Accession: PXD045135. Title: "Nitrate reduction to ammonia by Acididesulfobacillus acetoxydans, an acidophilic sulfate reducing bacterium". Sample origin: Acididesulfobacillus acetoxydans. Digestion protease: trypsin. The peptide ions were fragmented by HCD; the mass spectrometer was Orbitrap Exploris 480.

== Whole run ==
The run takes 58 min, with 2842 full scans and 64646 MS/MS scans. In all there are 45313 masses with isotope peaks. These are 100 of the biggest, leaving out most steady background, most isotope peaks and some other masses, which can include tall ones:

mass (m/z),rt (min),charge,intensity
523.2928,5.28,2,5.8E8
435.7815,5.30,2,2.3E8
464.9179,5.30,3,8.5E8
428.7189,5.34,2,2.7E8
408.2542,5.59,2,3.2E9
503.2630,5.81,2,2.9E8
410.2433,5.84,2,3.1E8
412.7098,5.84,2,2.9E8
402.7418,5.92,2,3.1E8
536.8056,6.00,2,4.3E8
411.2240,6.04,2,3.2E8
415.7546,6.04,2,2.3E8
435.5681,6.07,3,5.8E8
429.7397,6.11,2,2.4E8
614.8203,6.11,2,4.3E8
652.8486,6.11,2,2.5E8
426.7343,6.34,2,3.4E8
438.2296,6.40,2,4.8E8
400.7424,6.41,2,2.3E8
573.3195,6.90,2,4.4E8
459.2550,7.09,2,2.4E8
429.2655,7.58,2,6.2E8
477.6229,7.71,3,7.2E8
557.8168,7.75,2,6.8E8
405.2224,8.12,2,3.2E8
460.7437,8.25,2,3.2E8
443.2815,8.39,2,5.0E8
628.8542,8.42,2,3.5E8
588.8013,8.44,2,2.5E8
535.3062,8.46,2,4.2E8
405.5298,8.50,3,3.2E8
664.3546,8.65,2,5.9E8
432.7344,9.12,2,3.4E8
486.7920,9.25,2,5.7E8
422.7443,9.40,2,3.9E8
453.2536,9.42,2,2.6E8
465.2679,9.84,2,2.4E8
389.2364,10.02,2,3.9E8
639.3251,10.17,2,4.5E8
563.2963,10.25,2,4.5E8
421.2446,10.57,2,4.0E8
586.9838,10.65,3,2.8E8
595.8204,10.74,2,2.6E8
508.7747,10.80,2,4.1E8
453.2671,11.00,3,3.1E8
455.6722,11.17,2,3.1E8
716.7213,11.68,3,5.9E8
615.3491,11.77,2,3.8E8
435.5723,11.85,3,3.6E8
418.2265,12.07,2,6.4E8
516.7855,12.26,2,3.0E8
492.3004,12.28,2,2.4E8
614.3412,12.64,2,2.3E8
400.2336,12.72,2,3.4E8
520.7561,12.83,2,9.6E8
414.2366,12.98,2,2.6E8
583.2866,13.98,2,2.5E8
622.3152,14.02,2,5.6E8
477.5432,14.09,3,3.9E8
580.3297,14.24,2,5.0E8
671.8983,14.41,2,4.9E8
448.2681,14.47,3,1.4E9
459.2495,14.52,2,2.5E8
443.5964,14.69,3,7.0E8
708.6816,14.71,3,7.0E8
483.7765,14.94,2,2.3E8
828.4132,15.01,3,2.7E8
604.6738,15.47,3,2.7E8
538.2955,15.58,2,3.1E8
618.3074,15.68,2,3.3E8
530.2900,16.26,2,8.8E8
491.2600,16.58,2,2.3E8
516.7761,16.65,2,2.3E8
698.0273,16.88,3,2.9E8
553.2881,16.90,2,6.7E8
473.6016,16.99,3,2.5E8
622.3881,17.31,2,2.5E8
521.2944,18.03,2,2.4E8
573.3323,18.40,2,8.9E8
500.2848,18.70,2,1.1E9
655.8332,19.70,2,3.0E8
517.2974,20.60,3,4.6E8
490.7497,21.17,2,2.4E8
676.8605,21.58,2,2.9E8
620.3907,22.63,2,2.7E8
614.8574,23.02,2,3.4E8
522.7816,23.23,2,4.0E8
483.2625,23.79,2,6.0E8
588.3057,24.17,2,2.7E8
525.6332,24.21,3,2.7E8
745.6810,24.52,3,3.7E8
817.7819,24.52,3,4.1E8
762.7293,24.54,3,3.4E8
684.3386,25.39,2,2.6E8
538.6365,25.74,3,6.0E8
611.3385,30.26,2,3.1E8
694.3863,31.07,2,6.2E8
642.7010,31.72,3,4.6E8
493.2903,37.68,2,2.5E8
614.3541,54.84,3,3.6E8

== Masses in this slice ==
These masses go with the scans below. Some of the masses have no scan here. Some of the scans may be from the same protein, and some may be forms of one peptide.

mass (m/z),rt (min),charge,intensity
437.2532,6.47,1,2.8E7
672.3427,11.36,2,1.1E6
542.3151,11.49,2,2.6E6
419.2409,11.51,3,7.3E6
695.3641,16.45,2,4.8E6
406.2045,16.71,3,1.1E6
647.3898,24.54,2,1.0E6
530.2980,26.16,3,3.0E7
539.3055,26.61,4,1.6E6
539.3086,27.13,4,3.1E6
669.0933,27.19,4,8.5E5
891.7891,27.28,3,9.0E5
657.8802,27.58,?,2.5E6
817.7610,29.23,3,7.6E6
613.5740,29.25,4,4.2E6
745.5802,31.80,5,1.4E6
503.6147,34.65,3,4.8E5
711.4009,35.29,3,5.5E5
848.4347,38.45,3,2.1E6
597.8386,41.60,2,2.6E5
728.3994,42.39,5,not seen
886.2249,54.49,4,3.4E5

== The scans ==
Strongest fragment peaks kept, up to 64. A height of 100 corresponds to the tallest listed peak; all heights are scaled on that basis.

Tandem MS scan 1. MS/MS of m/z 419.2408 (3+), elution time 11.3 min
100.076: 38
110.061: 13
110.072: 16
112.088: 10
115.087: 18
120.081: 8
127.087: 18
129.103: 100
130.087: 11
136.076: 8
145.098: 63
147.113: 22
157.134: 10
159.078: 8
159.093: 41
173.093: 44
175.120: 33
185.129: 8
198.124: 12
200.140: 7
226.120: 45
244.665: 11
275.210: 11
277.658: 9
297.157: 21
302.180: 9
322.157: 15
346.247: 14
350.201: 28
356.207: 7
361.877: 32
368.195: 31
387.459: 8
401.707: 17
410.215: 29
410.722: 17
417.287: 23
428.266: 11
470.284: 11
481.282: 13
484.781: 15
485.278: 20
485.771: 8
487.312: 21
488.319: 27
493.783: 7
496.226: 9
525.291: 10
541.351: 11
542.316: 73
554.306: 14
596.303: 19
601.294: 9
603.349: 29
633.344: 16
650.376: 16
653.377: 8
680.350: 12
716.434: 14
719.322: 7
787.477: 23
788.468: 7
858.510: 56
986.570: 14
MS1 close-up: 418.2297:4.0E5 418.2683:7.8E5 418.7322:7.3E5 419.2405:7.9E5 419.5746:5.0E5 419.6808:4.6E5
Peak annotations:
y1 +K 147.113
y2 +K 275.210
y3 +A 346.247
y4 +A 417.287
y5 +A 488.319
y5++ 244.665
y6 +D 603.349
y6++ 302.180
y7 +L 716.434
y8 +A 787.477
y9 +A 858.510
y10 +Q 986.570
y11++ +P 542.316
y11+++ 361.877
b2 +AT 173.093
y1-H2O 129.103
y1-NH3 130.087
y10-H2O++ 484.781
y10-NH3++ 485.278
a2 145.098
internal-PQA 297.157
internal-PQAA 368.195
internal-PQAAL 481.282
Match: ATPQAALDAAAKK, confident, 99%
From: Bacterial extracellular solute-binding protein (DEACI_1310, A0A8S0XVX2)

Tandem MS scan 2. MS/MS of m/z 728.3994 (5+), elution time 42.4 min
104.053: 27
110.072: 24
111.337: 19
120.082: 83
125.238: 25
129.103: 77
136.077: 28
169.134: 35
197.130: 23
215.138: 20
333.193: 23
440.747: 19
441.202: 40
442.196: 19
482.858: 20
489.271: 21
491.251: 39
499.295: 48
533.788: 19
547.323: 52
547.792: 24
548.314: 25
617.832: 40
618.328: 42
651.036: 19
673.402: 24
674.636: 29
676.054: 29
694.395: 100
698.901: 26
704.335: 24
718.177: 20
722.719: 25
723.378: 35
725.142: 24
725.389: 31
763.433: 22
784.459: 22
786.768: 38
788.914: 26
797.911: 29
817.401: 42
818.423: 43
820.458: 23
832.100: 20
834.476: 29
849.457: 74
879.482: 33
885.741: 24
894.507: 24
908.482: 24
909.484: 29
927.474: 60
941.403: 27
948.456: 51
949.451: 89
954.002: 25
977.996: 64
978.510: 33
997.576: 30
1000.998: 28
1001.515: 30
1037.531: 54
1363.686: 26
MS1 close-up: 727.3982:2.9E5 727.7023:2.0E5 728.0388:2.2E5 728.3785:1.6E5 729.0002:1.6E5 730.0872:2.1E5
Peak annotations: no ion series assigned
Match: unknown

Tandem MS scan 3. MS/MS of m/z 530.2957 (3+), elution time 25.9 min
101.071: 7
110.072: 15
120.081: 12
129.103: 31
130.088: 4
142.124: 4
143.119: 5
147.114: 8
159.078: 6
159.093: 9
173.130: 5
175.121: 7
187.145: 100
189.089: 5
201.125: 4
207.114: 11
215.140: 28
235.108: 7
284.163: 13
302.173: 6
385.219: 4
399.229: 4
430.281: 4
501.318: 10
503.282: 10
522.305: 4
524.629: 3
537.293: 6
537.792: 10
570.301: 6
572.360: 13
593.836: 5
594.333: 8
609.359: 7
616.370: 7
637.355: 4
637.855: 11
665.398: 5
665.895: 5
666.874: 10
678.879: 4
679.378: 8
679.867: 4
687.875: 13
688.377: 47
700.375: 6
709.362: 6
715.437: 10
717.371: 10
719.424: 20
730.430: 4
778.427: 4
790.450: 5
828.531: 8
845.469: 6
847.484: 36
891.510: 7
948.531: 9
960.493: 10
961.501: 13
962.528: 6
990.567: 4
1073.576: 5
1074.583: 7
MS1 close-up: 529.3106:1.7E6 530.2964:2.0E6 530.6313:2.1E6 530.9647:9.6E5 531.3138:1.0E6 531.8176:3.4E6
Peak annotations:
y1 +K 147.114
y3 +TH 385.219
y5 +NA 570.301
y6 +F 717.371
y7 +K 845.469
y8 +D 960.493
y9 +I 1073.576
y9++ 537.293
y10++ +L 593.836
y11++ +S 637.355
y12++ +T 687.875
b2 +TL 215.140
y1-H2O 129.103
y1-NH3 130.088
a2 187.145
internal-LTS-H2O 284.163
internal-LTS 302.173
immonium H 110.072
immonium F 120.081
Match: TLTSLIDKFNATHK, confident, 99%
From: Bacterial extracellular solute-binding protein (DEACI_1310, A0A8S0XVX2)

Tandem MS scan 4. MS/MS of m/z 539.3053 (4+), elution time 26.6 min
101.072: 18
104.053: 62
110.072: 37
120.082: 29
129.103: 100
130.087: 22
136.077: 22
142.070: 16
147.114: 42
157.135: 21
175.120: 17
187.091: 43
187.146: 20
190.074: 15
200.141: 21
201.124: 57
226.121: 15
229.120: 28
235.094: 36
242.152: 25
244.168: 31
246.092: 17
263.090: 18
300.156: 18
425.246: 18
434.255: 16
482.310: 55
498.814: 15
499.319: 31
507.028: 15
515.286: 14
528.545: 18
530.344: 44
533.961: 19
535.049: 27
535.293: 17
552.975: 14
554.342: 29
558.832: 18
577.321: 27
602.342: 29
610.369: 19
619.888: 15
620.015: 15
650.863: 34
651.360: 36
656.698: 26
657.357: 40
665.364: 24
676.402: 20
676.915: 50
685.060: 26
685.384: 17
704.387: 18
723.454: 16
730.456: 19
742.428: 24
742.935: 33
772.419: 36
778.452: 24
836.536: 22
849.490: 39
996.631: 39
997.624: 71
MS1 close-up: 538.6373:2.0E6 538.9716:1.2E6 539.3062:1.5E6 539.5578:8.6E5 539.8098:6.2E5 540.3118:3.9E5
Peak annotations:
y1 +K 147.114
y4++ +IQV 244.168
y5 +D 602.342
y6 +K 730.456
y7++ +H 434.255
y10++ +NAT 577.321
y11++ +F 650.863
y13++ +DK 772.419
y13+++ 515.286
y14+++ +I 552.975
y18+++ 685.060
y1-H2O 129.103
y1-NH3 130.087
y7-H2O 849.490
y7-H2O++ 425.246
a2 187.146
prec-NH3++++ 535.049
immonium Q 101.072
immonium H 110.072
immonium F 120.082
y11++ isotope 651.360
Match: TLT(-h2o)SLIDKFNATHKDIQVK, unlikely, 30% / T(-h2o)LTSLIDKFNATHKDIQVK, unlikely, 30% / TLTS(-h2o)LIDKFNATHKDIQVK, unlikely, 25% / something else, unlikely, 15%
From: Bacterial extracellular solute-binding protein (DEACI_1310, A0A8S0XVX2)

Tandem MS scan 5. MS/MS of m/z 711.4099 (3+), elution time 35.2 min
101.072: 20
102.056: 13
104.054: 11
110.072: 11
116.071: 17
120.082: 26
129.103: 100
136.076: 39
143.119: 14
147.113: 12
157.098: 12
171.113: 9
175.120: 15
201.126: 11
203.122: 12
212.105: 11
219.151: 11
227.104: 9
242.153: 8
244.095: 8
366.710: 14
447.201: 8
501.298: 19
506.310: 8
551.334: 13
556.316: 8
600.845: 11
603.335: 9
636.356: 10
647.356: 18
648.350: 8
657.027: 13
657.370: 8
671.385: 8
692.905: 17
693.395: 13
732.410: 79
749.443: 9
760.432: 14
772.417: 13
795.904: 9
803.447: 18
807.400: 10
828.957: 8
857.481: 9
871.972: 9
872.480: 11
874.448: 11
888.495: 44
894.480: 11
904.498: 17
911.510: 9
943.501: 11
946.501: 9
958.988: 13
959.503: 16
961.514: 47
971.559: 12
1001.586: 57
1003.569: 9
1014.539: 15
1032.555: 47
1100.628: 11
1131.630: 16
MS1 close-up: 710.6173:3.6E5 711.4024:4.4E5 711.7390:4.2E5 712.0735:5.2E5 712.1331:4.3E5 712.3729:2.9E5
Peak annotations:
y1 +R 175.120
y4 +IFA 506.310
y6 +PE 732.410
y6++ 366.710
y7 +A 803.447
y8 +T 904.498
y9 +G 961.514
y10 +A 1032.555
y11 +V 1131.630
b6 647.356
b7 +L 760.432
b8 +Q 888.495
b9 +L 1001.586
b9++ 501.298
b15++ 749.443
y9-H2O 943.501
y10-H2O 1014.539
internal-AV-CO 143.119
internal-AV 171.113
internal-PE 227.104
internal-LQ 242.153
immonium Q 101.072
immonium E 102.056
immonium F 120.082
Match: KFAVSNLQLVAGTAPEIFAR, probable, 90%
From: Cobalt-precorrin-7 (C15)-methyltransferase [decarboxylating]/trimethylsulfonium-tetrahydrofolate N-methyltransferase (DEACI_2573, A0A8S0WGH9)

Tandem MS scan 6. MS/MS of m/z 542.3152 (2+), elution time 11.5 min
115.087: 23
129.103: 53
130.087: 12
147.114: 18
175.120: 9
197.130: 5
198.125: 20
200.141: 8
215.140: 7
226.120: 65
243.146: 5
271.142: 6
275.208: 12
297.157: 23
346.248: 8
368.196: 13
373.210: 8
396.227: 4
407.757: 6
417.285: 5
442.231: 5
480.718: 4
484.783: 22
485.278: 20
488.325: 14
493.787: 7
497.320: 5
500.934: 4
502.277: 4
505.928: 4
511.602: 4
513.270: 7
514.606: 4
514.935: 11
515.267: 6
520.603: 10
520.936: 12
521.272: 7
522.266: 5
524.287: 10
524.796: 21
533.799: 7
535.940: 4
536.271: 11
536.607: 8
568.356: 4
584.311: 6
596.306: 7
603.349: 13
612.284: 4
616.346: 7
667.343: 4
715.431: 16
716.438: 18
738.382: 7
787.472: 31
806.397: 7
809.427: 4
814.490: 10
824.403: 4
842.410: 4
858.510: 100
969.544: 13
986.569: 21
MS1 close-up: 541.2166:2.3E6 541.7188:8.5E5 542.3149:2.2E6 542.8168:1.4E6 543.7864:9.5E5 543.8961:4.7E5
Against scan 1, the neutral mass is about 172.08 Da lighter. The two peak together, so the shorter may have broken off the longer in the ion source. Shared peaks include that scan's y3, y4, y5, y6, y7, y8, y9 and y10.
Peak annotations:
y1 +K 147.114
y2 +K 275.208
y3 +A 346.248
y4 +A 417.285
y5 +A 488.325
y6 +D 603.349
y7 +L 716.438
y8 +A 787.472
y9 +A 858.510
y10 +Q 986.569
y10++ 493.787
b2 +PQ 226.120
b3 +A 297.157
b4 +A 368.196
b6 +LD 596.306
b7 +A 667.343
b8 +A 738.382
b9 +A 809.427
y1-H2O 129.103
y1-NH3 130.087
y10-NH3 969.544
y10-H2O++ 484.783
y10-NH3++ 485.278
a2 198.125
prec-NH3++ 533.799
internal-AK 200.141
internal-QAA 271.142
Match: PQAALDAAAKK, confident, 99%
From: Bacterial extracellular solute-binding protein (DEACI_1310, A0A8S0XVX2)

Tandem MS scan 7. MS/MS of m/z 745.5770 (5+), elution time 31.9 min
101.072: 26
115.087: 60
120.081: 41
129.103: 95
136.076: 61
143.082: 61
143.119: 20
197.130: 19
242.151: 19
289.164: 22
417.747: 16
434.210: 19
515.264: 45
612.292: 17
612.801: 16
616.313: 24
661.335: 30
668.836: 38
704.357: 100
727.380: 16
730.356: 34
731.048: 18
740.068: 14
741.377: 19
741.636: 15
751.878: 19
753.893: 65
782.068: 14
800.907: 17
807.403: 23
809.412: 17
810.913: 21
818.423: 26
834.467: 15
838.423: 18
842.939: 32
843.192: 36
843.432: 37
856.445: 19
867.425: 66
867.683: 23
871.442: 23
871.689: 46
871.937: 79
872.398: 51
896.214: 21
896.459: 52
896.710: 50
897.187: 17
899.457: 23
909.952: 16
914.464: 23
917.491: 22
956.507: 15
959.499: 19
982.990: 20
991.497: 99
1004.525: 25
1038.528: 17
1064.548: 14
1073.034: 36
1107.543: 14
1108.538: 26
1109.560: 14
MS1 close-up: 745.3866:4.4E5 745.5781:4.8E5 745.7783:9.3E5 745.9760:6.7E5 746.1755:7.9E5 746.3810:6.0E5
Peak annotations:
y2 +NR 289.164
y4 +PE 515.264
y5 +T 616.313
y6 +N 730.356
y7 +H 867.425
y7++ 434.210
y10++ +DQL 612.292
y11++ +L 668.836
y12++ +A 704.357
y13++ +V 753.893
y15++ +YQ 899.457
y17++ +PS 991.497
y17+++ 661.335
y18++ +Y 1073.034
y20+++ +AK 782.068
b2 +AA 143.082
b3 +V 242.151
b15++ 871.937
b19++ 1109.560
y14-NH3++ 809.412
y17-NH3++ 982.990
a2 115.087
immonium Q 101.072
immonium F 120.081
immonium Y 136.076
Match: AAVNEQTYKDFLAKYPSYQVALDQLHNTPENR, confident, 99%
From: Bacterial extracellular solute-binding protein (DEACI_1310, A0A8S0XVX2)

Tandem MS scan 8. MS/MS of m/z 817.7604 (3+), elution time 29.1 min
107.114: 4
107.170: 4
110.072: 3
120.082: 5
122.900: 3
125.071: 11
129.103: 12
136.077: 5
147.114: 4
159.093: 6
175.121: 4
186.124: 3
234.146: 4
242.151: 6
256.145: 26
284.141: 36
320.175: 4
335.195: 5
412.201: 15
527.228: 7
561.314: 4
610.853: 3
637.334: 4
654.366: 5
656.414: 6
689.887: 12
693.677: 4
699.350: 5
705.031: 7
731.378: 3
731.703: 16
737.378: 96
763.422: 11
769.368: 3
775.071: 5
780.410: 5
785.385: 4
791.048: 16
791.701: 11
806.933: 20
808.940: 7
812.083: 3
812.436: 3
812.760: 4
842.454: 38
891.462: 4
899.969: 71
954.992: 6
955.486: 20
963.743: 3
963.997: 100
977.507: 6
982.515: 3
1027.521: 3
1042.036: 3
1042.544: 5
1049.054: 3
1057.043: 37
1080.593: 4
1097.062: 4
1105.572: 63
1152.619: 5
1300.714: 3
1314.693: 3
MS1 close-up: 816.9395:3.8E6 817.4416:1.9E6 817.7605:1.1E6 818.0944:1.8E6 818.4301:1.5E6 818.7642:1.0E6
Peak annotations:
y1 +R 175.121
y6 656.414
y10++ 561.314
y11++ +V 610.853
y12++ +S 654.366
y13++ +A 689.887
y14++ +F 763.422
y15++ +S 806.933
y16++ +A 842.454
y17++ +D 899.969
y18++ +Q 963.997
y19++ +W 1057.043
y20++ +P 1105.572
y20+++ 737.378
y21+++ +I 775.071
b3 +AGI 242.151
y17-NH3++ 891.462
y18-H2O++ 954.992
y18-NH3++ 955.486
y20-NH3++ 1097.062
prec-NH3+++ 812.083
internal-PW-CO 256.145
internal-PW 284.141
internal-PWQ 412.201
internal-PWQD 527.228
immonium H 110.072
immonium F 120.082
immonium W 159.093
Match: AGIPWQDASFASVHGRDLASLPR, confident, 99%
From: Cobalt-precorrin-7 (C15)-methyltransferase [decarboxylating]/trimethylsulfonium-tetrahydrofolate N-methyltransferase (DEACI_2573, A0A8S0WGH9)

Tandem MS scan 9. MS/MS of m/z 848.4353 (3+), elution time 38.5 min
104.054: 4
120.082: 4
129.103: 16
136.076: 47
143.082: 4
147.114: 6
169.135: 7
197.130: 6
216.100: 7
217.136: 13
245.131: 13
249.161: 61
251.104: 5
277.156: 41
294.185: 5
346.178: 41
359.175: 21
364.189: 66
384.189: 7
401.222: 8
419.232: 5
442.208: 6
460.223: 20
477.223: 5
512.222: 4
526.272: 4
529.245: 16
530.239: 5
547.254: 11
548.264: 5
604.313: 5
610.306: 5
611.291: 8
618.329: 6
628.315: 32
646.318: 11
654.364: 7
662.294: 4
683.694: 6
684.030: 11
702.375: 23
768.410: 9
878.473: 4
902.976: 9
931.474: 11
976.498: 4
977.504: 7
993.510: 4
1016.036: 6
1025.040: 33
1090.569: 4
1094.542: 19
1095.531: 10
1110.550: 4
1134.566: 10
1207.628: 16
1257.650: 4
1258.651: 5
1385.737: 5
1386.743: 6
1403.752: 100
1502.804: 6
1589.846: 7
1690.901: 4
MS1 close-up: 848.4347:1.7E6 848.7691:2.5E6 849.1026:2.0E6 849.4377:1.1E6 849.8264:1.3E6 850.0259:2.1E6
Peak annotations:
y1 +K 147.114
y2 +F 294.185
y4 +TM 526.272
y5 +K 654.364
y6 +N 768.410
y7 +Y 931.474
y8 +Y 1094.542
y9 +L 1207.628
y9++ 604.313
y11 +PV 1403.752
y11++ 702.375
y12 +V 1502.804
y13 +S 1589.846
y14 +T 1690.901
y15++ +N 902.976
y16++ +F 976.498
y17++ +P 1025.040
y18++ +M 1090.569
b2 +LY 277.156
b3 +S 364.189
y1-H2O 129.103
y11-H2O 1385.737
y11-NH3 1386.743
y17-H2O++ 1016.036
b3-H2O 346.178
b4-H2O 477.223
a2 249.161
internal-VP-CO 169.135
internal-VP 197.130
internal-NT 216.100
internal-PF-CO 217.136
internal-PF 245.131
internal-YS 251.104
internal-PFN 359.175
internal-PFNT 460.223
internal-PFNTS 547.254
immonium M 104.054
immonium F 120.082
immonium Y 136.076
Match: LYSMPFNTSVPVLYYNKTMFK, confident, 99%
From: Bacterial extracellular solute-binding protein (DEACI_1310, A0A8S0XVX2)

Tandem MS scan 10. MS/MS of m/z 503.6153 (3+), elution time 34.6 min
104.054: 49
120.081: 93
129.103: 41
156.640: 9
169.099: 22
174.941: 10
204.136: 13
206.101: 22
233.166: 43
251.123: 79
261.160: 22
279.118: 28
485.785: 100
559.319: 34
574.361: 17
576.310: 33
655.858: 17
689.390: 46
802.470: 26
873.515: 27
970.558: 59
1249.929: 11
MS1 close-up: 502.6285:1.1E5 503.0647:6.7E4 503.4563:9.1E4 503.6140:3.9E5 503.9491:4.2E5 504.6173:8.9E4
Peak annotations:
y2 +GK 204.136
y5 +LKE 574.361
y6 +D 689.390
y7 +I 802.470
y8 +A 873.515
y9 +P 970.558
y9++ 485.785
y10++ +F 559.319
b2 +MF 279.118
y1-H2O 129.103
a2 251.123
internal-PA 169.099
internal-FI-CO 233.166
internal-FI 261.160
immonium M 104.054
immonium F 120.081
Match: MFIFPAIDLKEGK, confident, 99%
From: 1-(5-phosphoribosyl)-5-[(5-phosphoribosylamino)methylideneamino] imidazole-4-carboxamide isomerase (hisA, A0A8S0XCF9)

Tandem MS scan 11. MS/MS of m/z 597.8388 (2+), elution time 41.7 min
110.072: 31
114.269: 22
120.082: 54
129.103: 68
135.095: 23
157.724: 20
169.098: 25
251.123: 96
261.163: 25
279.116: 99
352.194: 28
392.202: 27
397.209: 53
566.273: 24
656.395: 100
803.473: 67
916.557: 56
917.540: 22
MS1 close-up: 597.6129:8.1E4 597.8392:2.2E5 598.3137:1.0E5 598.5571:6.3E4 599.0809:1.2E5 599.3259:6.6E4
Peak annotations:
y6 656.395
y7 +F 803.473
y8 +I 916.557
b2 +MF 279.116
b3 +I 392.202
y1-H2O 129.103
a2 251.123
internal-PA 169.098
internal-FI 261.163
internal-PAID 397.209
immonium F 120.082
Match: MFIFPAIDLK, probable, 90%
From: 1-(5-phosphoribosyl)-5-[(5-phosphoribosylamino)methylideneamino] imidazole-4-carboxamide isomerase (hisA, A0A8S0XCF9)

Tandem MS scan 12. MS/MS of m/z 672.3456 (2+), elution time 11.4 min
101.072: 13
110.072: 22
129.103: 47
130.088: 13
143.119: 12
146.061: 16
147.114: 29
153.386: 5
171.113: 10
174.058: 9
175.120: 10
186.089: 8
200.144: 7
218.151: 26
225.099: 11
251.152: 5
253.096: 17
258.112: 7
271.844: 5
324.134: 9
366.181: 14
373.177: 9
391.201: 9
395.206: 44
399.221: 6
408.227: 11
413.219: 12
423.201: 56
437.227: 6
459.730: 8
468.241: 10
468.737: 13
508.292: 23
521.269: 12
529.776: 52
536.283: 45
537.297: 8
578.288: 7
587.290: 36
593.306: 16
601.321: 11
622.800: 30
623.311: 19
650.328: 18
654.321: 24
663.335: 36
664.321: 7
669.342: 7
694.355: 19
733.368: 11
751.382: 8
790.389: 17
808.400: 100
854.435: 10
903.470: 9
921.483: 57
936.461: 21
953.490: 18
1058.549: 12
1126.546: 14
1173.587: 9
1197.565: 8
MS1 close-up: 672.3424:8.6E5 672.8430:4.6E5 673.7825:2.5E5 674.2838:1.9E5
Peak annotations: no ion series assigned
Match: unassigned

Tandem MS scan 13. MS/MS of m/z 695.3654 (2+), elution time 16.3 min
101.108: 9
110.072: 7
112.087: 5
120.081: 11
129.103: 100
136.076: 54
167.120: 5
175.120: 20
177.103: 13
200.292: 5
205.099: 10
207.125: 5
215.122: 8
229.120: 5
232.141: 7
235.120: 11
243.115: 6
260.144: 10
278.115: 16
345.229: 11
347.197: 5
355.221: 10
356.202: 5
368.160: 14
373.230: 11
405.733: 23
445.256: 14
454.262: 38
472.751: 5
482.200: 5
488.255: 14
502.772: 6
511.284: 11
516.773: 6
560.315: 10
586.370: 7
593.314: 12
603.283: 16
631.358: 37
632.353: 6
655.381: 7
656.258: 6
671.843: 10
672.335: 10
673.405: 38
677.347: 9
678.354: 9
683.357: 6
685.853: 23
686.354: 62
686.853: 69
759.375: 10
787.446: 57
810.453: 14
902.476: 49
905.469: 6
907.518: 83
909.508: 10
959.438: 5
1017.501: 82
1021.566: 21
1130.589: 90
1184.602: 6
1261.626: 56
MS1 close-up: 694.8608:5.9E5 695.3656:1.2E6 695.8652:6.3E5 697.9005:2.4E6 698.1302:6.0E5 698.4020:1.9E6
Peak annotations:
y1 +R 175.120
y2 +G 232.141
y3 +L 345.229
y5 +TN 560.315
y6 +A 631.358
y8 +GV 787.446
y9 +D 902.476
y10 +D 1017.501
y11 +I 1130.589
y12 +M 1261.626
b2 +KM 260.144
b3 +I 373.230
b4 +D 488.255
b5 +D 603.283
b7 +GV 759.375
b2-NH3 243.115
b3-H2O 355.221
b3-NH3 356.202
a1 101.108
prec-H2O++ 686.354
prec-NH3++ 686.853
internal-ID 229.120
immonium R-NH3 112.087
Match: KMIDDGVATNLGR, confident, 99%
From: Bacterial extracellular solute-binding protein (DEACI_1310, A0A8S0XVX2)

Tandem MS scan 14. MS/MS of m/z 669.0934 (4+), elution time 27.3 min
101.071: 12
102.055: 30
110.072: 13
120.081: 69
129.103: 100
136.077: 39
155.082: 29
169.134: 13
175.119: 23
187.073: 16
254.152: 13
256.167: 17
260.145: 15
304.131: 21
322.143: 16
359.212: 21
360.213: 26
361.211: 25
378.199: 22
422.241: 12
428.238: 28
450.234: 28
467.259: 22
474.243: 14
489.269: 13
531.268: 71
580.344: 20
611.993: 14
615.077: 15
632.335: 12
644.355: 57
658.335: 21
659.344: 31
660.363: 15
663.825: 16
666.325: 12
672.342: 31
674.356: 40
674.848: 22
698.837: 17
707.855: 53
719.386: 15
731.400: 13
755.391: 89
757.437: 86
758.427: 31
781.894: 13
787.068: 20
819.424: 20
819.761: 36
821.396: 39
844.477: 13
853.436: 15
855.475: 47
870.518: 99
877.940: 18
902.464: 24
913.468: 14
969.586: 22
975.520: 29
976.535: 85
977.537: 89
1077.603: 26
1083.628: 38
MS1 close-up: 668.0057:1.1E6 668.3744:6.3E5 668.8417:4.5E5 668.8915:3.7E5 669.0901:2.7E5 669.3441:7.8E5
Peak annotations:
y1 +R 175.119
y6 659.344
y7 +V 758.427
y8 +P 855.475
y8++ 428.238
b13++ 672.342
b14++ +A 707.855
b13-NH3++ 663.825
a1 101.071
immonium E 102.055
immonium H 110.072
immonium F 120.081
Match: QGATHLHVVDLDGAFAGEPVNDAAIR, possible, 60% / something else, possible, 40%
From: 1-(5-phosphoribosyl)-5-[(5-phosphoribosylamino)methylideneamino] imidazole-4-carboxamide isomerase (hisA, A0A8S0XCF9), if the peptide is right

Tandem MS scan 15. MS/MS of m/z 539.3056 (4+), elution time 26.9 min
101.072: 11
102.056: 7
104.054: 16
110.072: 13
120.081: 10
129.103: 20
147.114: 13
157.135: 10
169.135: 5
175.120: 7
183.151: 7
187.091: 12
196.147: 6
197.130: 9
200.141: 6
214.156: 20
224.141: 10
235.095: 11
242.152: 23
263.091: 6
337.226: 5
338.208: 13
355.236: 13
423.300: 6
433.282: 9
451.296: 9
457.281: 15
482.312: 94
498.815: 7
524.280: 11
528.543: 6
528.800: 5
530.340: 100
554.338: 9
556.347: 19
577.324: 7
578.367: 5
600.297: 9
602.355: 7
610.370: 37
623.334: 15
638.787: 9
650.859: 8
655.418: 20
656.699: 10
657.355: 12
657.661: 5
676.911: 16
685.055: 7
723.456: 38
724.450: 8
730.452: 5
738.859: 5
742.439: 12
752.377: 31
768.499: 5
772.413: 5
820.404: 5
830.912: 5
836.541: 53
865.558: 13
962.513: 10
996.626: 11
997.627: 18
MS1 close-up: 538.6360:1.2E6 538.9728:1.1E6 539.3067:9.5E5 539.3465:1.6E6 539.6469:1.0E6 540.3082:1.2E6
Peak annotations:
y1 +K 147.114
y5 602.355
y6 +K 730.452
y10++ 577.324
y11++ +F 650.859
b2 +T(-h2o)L 197.130
y1-H2O 129.103
a2 169.135
immonium Q 101.072
immonium H 110.072
immonium F 120.081
Match: T(-h2o)LTSLIDKFNATHKDIQVK, unlikely, 20% / TLT(-h2o)SLIDKFNATHKDIQVK, unlikely, 10% / TLTS(-h2o)LIDKFNATHKDIQVK, unlikely, 5% / something else, likely, 65%
From: Bacterial extracellular solute-binding protein (DEACI_1310, A0A8S0XVX2), if the peptide is right

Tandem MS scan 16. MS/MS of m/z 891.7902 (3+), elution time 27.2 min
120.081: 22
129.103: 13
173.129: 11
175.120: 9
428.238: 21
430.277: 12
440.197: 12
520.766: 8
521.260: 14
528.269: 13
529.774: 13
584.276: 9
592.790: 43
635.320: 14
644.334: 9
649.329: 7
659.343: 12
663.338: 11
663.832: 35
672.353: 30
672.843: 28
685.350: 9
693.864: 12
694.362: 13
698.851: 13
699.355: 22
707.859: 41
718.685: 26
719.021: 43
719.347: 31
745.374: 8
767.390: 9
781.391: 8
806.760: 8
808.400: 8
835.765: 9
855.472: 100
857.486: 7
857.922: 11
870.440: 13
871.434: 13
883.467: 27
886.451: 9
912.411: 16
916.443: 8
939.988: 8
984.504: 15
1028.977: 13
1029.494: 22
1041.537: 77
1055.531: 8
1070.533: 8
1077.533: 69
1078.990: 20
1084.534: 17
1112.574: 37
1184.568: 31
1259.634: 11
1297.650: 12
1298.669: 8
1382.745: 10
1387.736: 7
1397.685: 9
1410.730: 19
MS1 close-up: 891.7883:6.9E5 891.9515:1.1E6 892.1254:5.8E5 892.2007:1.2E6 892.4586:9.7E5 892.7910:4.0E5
Peak annotations:
y1 +R 175.120
y4 +AAI 430.277
y6 +ND 659.343
y8 +PV 855.472
y8++ 428.238
y9 +E 984.504
y10 +G 1041.537
y10++ 521.260
y11 +A 1112.574
y12 +F 1259.634
y14++ +GA 694.362
y16++ +LD 808.400
b7 745.374
b10++ +VVD 529.774
b14++ 707.859
b15++ +F 781.391
y5-NH3 528.269
y14-H2O++ 685.350
b10-H2O++ 520.766
b12-NH3++ 635.320
b13-H2O++ 663.338
b13-NH3++ 663.832
b14-NH3 1397.685
b14-H2O++ 698.851
b14-NH3++ 699.355
b24-H2O++ 1184.568
immonium F 120.081
Match: QGATHLHVVDLDGAFAGEPVNDAAIR, probable, 90%
From: 1-(5-phosphoribosyl)-5-[(5-phosphoribosylamino)methylideneamino] imidazole-4-carboxamide isomerase (hisA, A0A8S0XCF9)
Looks chimeric with: TVNNRGVEANEILPPNMPGYKANPAGYSYDLAK, charge 4, m/z 891.70; its peaks: b8 870.440, y8 916.443, y10 1084.534, b12 1297.650, b13 1410.730

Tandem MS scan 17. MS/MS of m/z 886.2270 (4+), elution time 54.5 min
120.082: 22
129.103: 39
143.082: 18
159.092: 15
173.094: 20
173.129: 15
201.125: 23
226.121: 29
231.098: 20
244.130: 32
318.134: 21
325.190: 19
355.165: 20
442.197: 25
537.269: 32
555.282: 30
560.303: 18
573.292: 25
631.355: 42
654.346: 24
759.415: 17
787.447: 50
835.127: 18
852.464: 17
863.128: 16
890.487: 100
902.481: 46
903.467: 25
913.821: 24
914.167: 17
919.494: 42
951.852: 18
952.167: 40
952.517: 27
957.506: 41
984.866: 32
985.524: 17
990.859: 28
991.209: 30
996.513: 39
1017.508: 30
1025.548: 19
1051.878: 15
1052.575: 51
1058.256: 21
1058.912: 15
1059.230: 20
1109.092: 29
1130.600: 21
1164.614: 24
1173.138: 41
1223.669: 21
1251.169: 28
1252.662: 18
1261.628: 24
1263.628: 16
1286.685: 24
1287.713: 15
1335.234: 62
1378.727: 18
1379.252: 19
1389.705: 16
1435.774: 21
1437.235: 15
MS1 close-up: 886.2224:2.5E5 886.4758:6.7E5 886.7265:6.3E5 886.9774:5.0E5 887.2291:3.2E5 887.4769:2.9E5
Relative to scan 13, this peptide measures about 2152.16 Da heavier. Recurring here: that scan's y6, y8, y9, y10, y11 and y12.
Peak annotations:
y6 631.355
y8 +GV 787.447
y9 +D 902.481
y10 +D 1017.508
y11 +I 1130.600
y12 +M 1261.628
y13 +K 1389.705
y14++ +K 759.415
y15++ +W 852.464
y18++ +LTW 1052.575
y19++ +I 1109.092
y20++ +Q 1173.138
y22++ +GV 1251.169
y23++ +A 1286.685
y24++ +P 1335.234
y24+++ 890.487
y25++ +S 1378.727
y25+++ 919.494
y26++ +N 1435.774
y26+++ 957.506
b2 +AA 143.082
b3 +T 244.130
b6 +ESL 573.292
y20-NH3++ 1164.614
b3-H2O 226.121
b4-H2O 355.165
b5-H2O 442.197
b6-H2O 555.282
b7-H2O 654.346
internal-AT 173.094
internal-SL-CO 173.129
internal-SL 201.125
internal-TE 231.098
internal-TES 318.134
internal-PAGV 325.190
immonium W 159.092
Match: AATESLVNSPAGVQILTWWKKMIDDGVATNLGR, confident, 99%
From: Bacterial extracellular solute-binding protein (DEACI_1310, A0A8S0XVX2)

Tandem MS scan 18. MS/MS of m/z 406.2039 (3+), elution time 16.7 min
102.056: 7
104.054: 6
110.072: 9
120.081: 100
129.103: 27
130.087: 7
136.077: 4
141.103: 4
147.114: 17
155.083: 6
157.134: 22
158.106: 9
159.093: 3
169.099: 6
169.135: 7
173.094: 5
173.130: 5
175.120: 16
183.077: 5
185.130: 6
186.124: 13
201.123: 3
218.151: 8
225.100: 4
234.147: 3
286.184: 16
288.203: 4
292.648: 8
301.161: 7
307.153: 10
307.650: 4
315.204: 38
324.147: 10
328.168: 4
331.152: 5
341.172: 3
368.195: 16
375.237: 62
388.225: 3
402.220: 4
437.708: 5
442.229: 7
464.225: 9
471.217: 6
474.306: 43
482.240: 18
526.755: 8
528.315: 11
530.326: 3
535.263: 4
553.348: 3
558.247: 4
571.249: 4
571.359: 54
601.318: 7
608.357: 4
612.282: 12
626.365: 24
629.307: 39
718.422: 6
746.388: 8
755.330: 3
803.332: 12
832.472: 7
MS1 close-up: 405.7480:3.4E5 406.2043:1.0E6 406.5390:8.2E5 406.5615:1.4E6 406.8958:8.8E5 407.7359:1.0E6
Peak annotations:
y1 +K 147.114
y2 +A 218.151
y3 +P 315.204
y3++ 158.106
y6 +GGV 528.315
y8 +SM 746.388
y9++ +H 442.229
y10++ +W 535.263
b3 +FWH 471.217
b4 +S 558.247
b7 +MGG 803.332
y1-H2O 129.103
y1-NH3 130.087
y2-NH3 201.123
y10-NH3++ 526.755
immonium M 104.054
immonium H 110.072
immonium F 120.081
immonium W 159.093
Match: FWHSMGGVPAK, confident, 99%
From: Bacterial extracellular solute-binding protein (DEACI_1310, A0A8S0XVX2)

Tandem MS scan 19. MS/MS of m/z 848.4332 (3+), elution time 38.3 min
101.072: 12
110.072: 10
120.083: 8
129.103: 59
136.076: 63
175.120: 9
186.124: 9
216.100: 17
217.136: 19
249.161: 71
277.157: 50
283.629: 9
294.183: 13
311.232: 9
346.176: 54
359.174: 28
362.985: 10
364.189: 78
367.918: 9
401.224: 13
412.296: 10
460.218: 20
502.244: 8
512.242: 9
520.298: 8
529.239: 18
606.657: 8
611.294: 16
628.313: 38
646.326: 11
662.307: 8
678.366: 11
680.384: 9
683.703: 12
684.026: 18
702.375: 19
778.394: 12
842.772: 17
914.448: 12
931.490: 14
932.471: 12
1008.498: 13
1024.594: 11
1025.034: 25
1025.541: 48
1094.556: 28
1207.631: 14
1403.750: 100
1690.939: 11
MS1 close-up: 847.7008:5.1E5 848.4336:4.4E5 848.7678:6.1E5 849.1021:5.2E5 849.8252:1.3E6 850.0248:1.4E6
Same precursor as scan 9 and at about the same time. Recurring here: scan 9's b2, b3, y2, y9, y11, y11++ and y17++.
Peak annotations:
y2 +FK 294.183
y9 1207.631
y11 +PV 1403.750
y11++ 702.375
y17++ 1025.034
b2 +LY 277.157
b3 +S 364.189
y1-H2O 129.103
y7-NH3 914.448
b3-H2O 346.176
a2 249.161
internal-NT 216.100
internal-PFN 359.174
internal-PFNTSV 646.326
immonium F 120.083
immonium Y 136.076
y17++ isotope 1025.541
Match: LYSMPFNTSVPVLYYNKTMFK, probable, 90%
From: Bacterial extracellular solute-binding protein (DEACI_1310, A0A8S0XVX2)

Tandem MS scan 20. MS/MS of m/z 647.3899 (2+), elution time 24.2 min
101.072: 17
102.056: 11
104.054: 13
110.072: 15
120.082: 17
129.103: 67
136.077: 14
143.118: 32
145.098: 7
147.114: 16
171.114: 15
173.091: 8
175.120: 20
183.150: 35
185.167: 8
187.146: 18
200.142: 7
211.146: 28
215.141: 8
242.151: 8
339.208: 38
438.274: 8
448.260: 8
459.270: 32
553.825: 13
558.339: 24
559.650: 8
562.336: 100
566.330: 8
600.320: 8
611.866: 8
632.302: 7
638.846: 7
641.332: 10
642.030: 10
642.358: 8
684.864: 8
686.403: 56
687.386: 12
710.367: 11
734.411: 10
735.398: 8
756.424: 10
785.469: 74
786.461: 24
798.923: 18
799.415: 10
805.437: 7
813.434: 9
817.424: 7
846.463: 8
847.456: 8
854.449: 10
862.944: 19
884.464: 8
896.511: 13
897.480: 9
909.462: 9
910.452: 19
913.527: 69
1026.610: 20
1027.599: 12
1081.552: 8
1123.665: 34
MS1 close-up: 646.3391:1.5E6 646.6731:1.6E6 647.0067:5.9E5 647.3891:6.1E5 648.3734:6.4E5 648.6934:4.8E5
Peak annotations:
y1 +R 175.120
y5 459.270
y6 +V 558.339
y7 +Q 686.403
y8 +V 785.469
y9 +Q 913.527
y10 +L 1026.610
y11 +P 1123.665
y11++ 562.336
y12++ +V 611.866
b2 +AV 171.114
y11-NH3++ 553.825
a2 143.118
internal-PL-CO 183.150
internal-PL 211.146
internal-LQ 242.151
internal-VPLQ 438.274
internal-PLQVQ 566.330
immonium Q 101.072
Match: AVPLQVQVGGGIR, confident, 99%
From: 1-(5-phosphoribosyl)-5-[(5-phosphoribosylamino)methylideneamino] imidazole-4-carboxamide isomerase (hisA, A0A8S0XCF9)

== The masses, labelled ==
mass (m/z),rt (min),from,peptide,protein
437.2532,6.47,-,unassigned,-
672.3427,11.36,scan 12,unassigned,-
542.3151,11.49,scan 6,PQAALDAAAKK,Bacterial extracellular solute-binding protein (A0A8S0XVX2)
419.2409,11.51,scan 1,ATPQAALDAAAKK,Bacterial extracellular solute-binding protein (A0A8S0XVX2)
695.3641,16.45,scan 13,KMIDDGVATNLGR,Bacterial extracellular solute-binding protein (A0A8S0XVX2)
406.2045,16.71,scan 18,FWHSMGGVPAK,Bacterial extracellular solute-binding protein (A0A8S0XVX2)
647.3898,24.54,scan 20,AVPLQVQVGGGIR,hisA
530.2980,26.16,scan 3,TLTSLIDKFNATHK,Bacterial extracellular solute-binding protein (A0A8S0XVX2)
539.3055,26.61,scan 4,TLT(-h2o)SLIDKFNATHKDIQVK (site uncertain),Bacterial extracellular solute-binding protein (A0A8S0XVX2)
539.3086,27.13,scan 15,T(-h2o)LTSLIDKFNATHKDIQVK (only a guess),"Bacterial extracellular solute-binding protein (A0A8S0XVX2), if the peptide is right"
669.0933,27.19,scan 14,QGATHLHVVDLDGAFAGEPVNDAAIR (uncertain),"hisA, if the peptide is right"
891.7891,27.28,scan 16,QGATHLHVVDLDGAFAGEPVNDAAIR,hisA
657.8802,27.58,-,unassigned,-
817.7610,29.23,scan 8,AGIPWQDASFASVHGRDLASLPR,Cobalt-precorrin-7 (C15)-methyltransferase [decarboxylating]/trimethylsulfonium-tetrahydrofolate N-methyltransferase (A0A8S0WGH9)
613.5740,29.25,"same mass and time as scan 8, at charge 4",AGIPWQDASFASVHGRDLASLPR,Cobalt-precorrin-7 (C15)-methyltransferase [decarboxylating]/trimethylsulfonium-tetrahydrofolate N-methyltransferase (A0A8S0WGH9)
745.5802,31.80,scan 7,AAVNEQTYKDFLAKYPSYQVALDQLHNTPENR,Bacterial extracellular solute-binding protein (A0A8S0XVX2)
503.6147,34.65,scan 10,MFIFPAIDLKEGK,hisA
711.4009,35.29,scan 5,KFAVSNLQLVAGTAPEIFAR,Cobalt-precorrin-7 (C15)-methyltransferase [decarboxylating]/trimethylsulfonium-tetrahydrofolate N-methyltransferase (A0A8S0WGH9)
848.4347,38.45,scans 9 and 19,LYSMPFNTSVPVLYYNKTMFK,Bacterial extracellular solute-binding protein (A0A8S0XVX2)
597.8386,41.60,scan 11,MFIFPAIDLK,hisA
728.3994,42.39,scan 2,unassigned,-
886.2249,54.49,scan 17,AATESLVNSPAGVQILTWWKKMIDDGVATNLGR,Bacterial extracellular solute-binding protein (A0A8S0XVX2)

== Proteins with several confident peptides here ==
- Scans 1, 3, 4, 6, 7, 9, 13, 17, 18 and 19: 9 peptides of Bacterial extracellular solute-binding protein (DEACI_1310, A0A8S0XVX2). These scans cover residues 43-72, 144-164, 229-261, 363-394 and 423-435 of its 450 residues. Scan 15 may belong here too.
- Scans 5 and 8: 2 peptides of Cobalt-precorrin-7 (C15)-methyltransferase [decarboxylating]/trimethylsulfonium-tetrahydrofolate N-methyltransferase (DEACI_2573, A0A8S0WGH9). These scans cover residues 112-134 and 294-313 of its 405 residues.
- Scans 10, 11, 16 and 20: 4 peptides of 1-(5-phosphoribosyl)-5-[(5-phosphoribosylamino)methylideneamino] imidazole-4-carboxamide isomerase (hisA, A0A8S0XCF9). These scans cover residues 1-13, 42-67 and 72-84 of its 243 residues. Scan 14 may belong here too.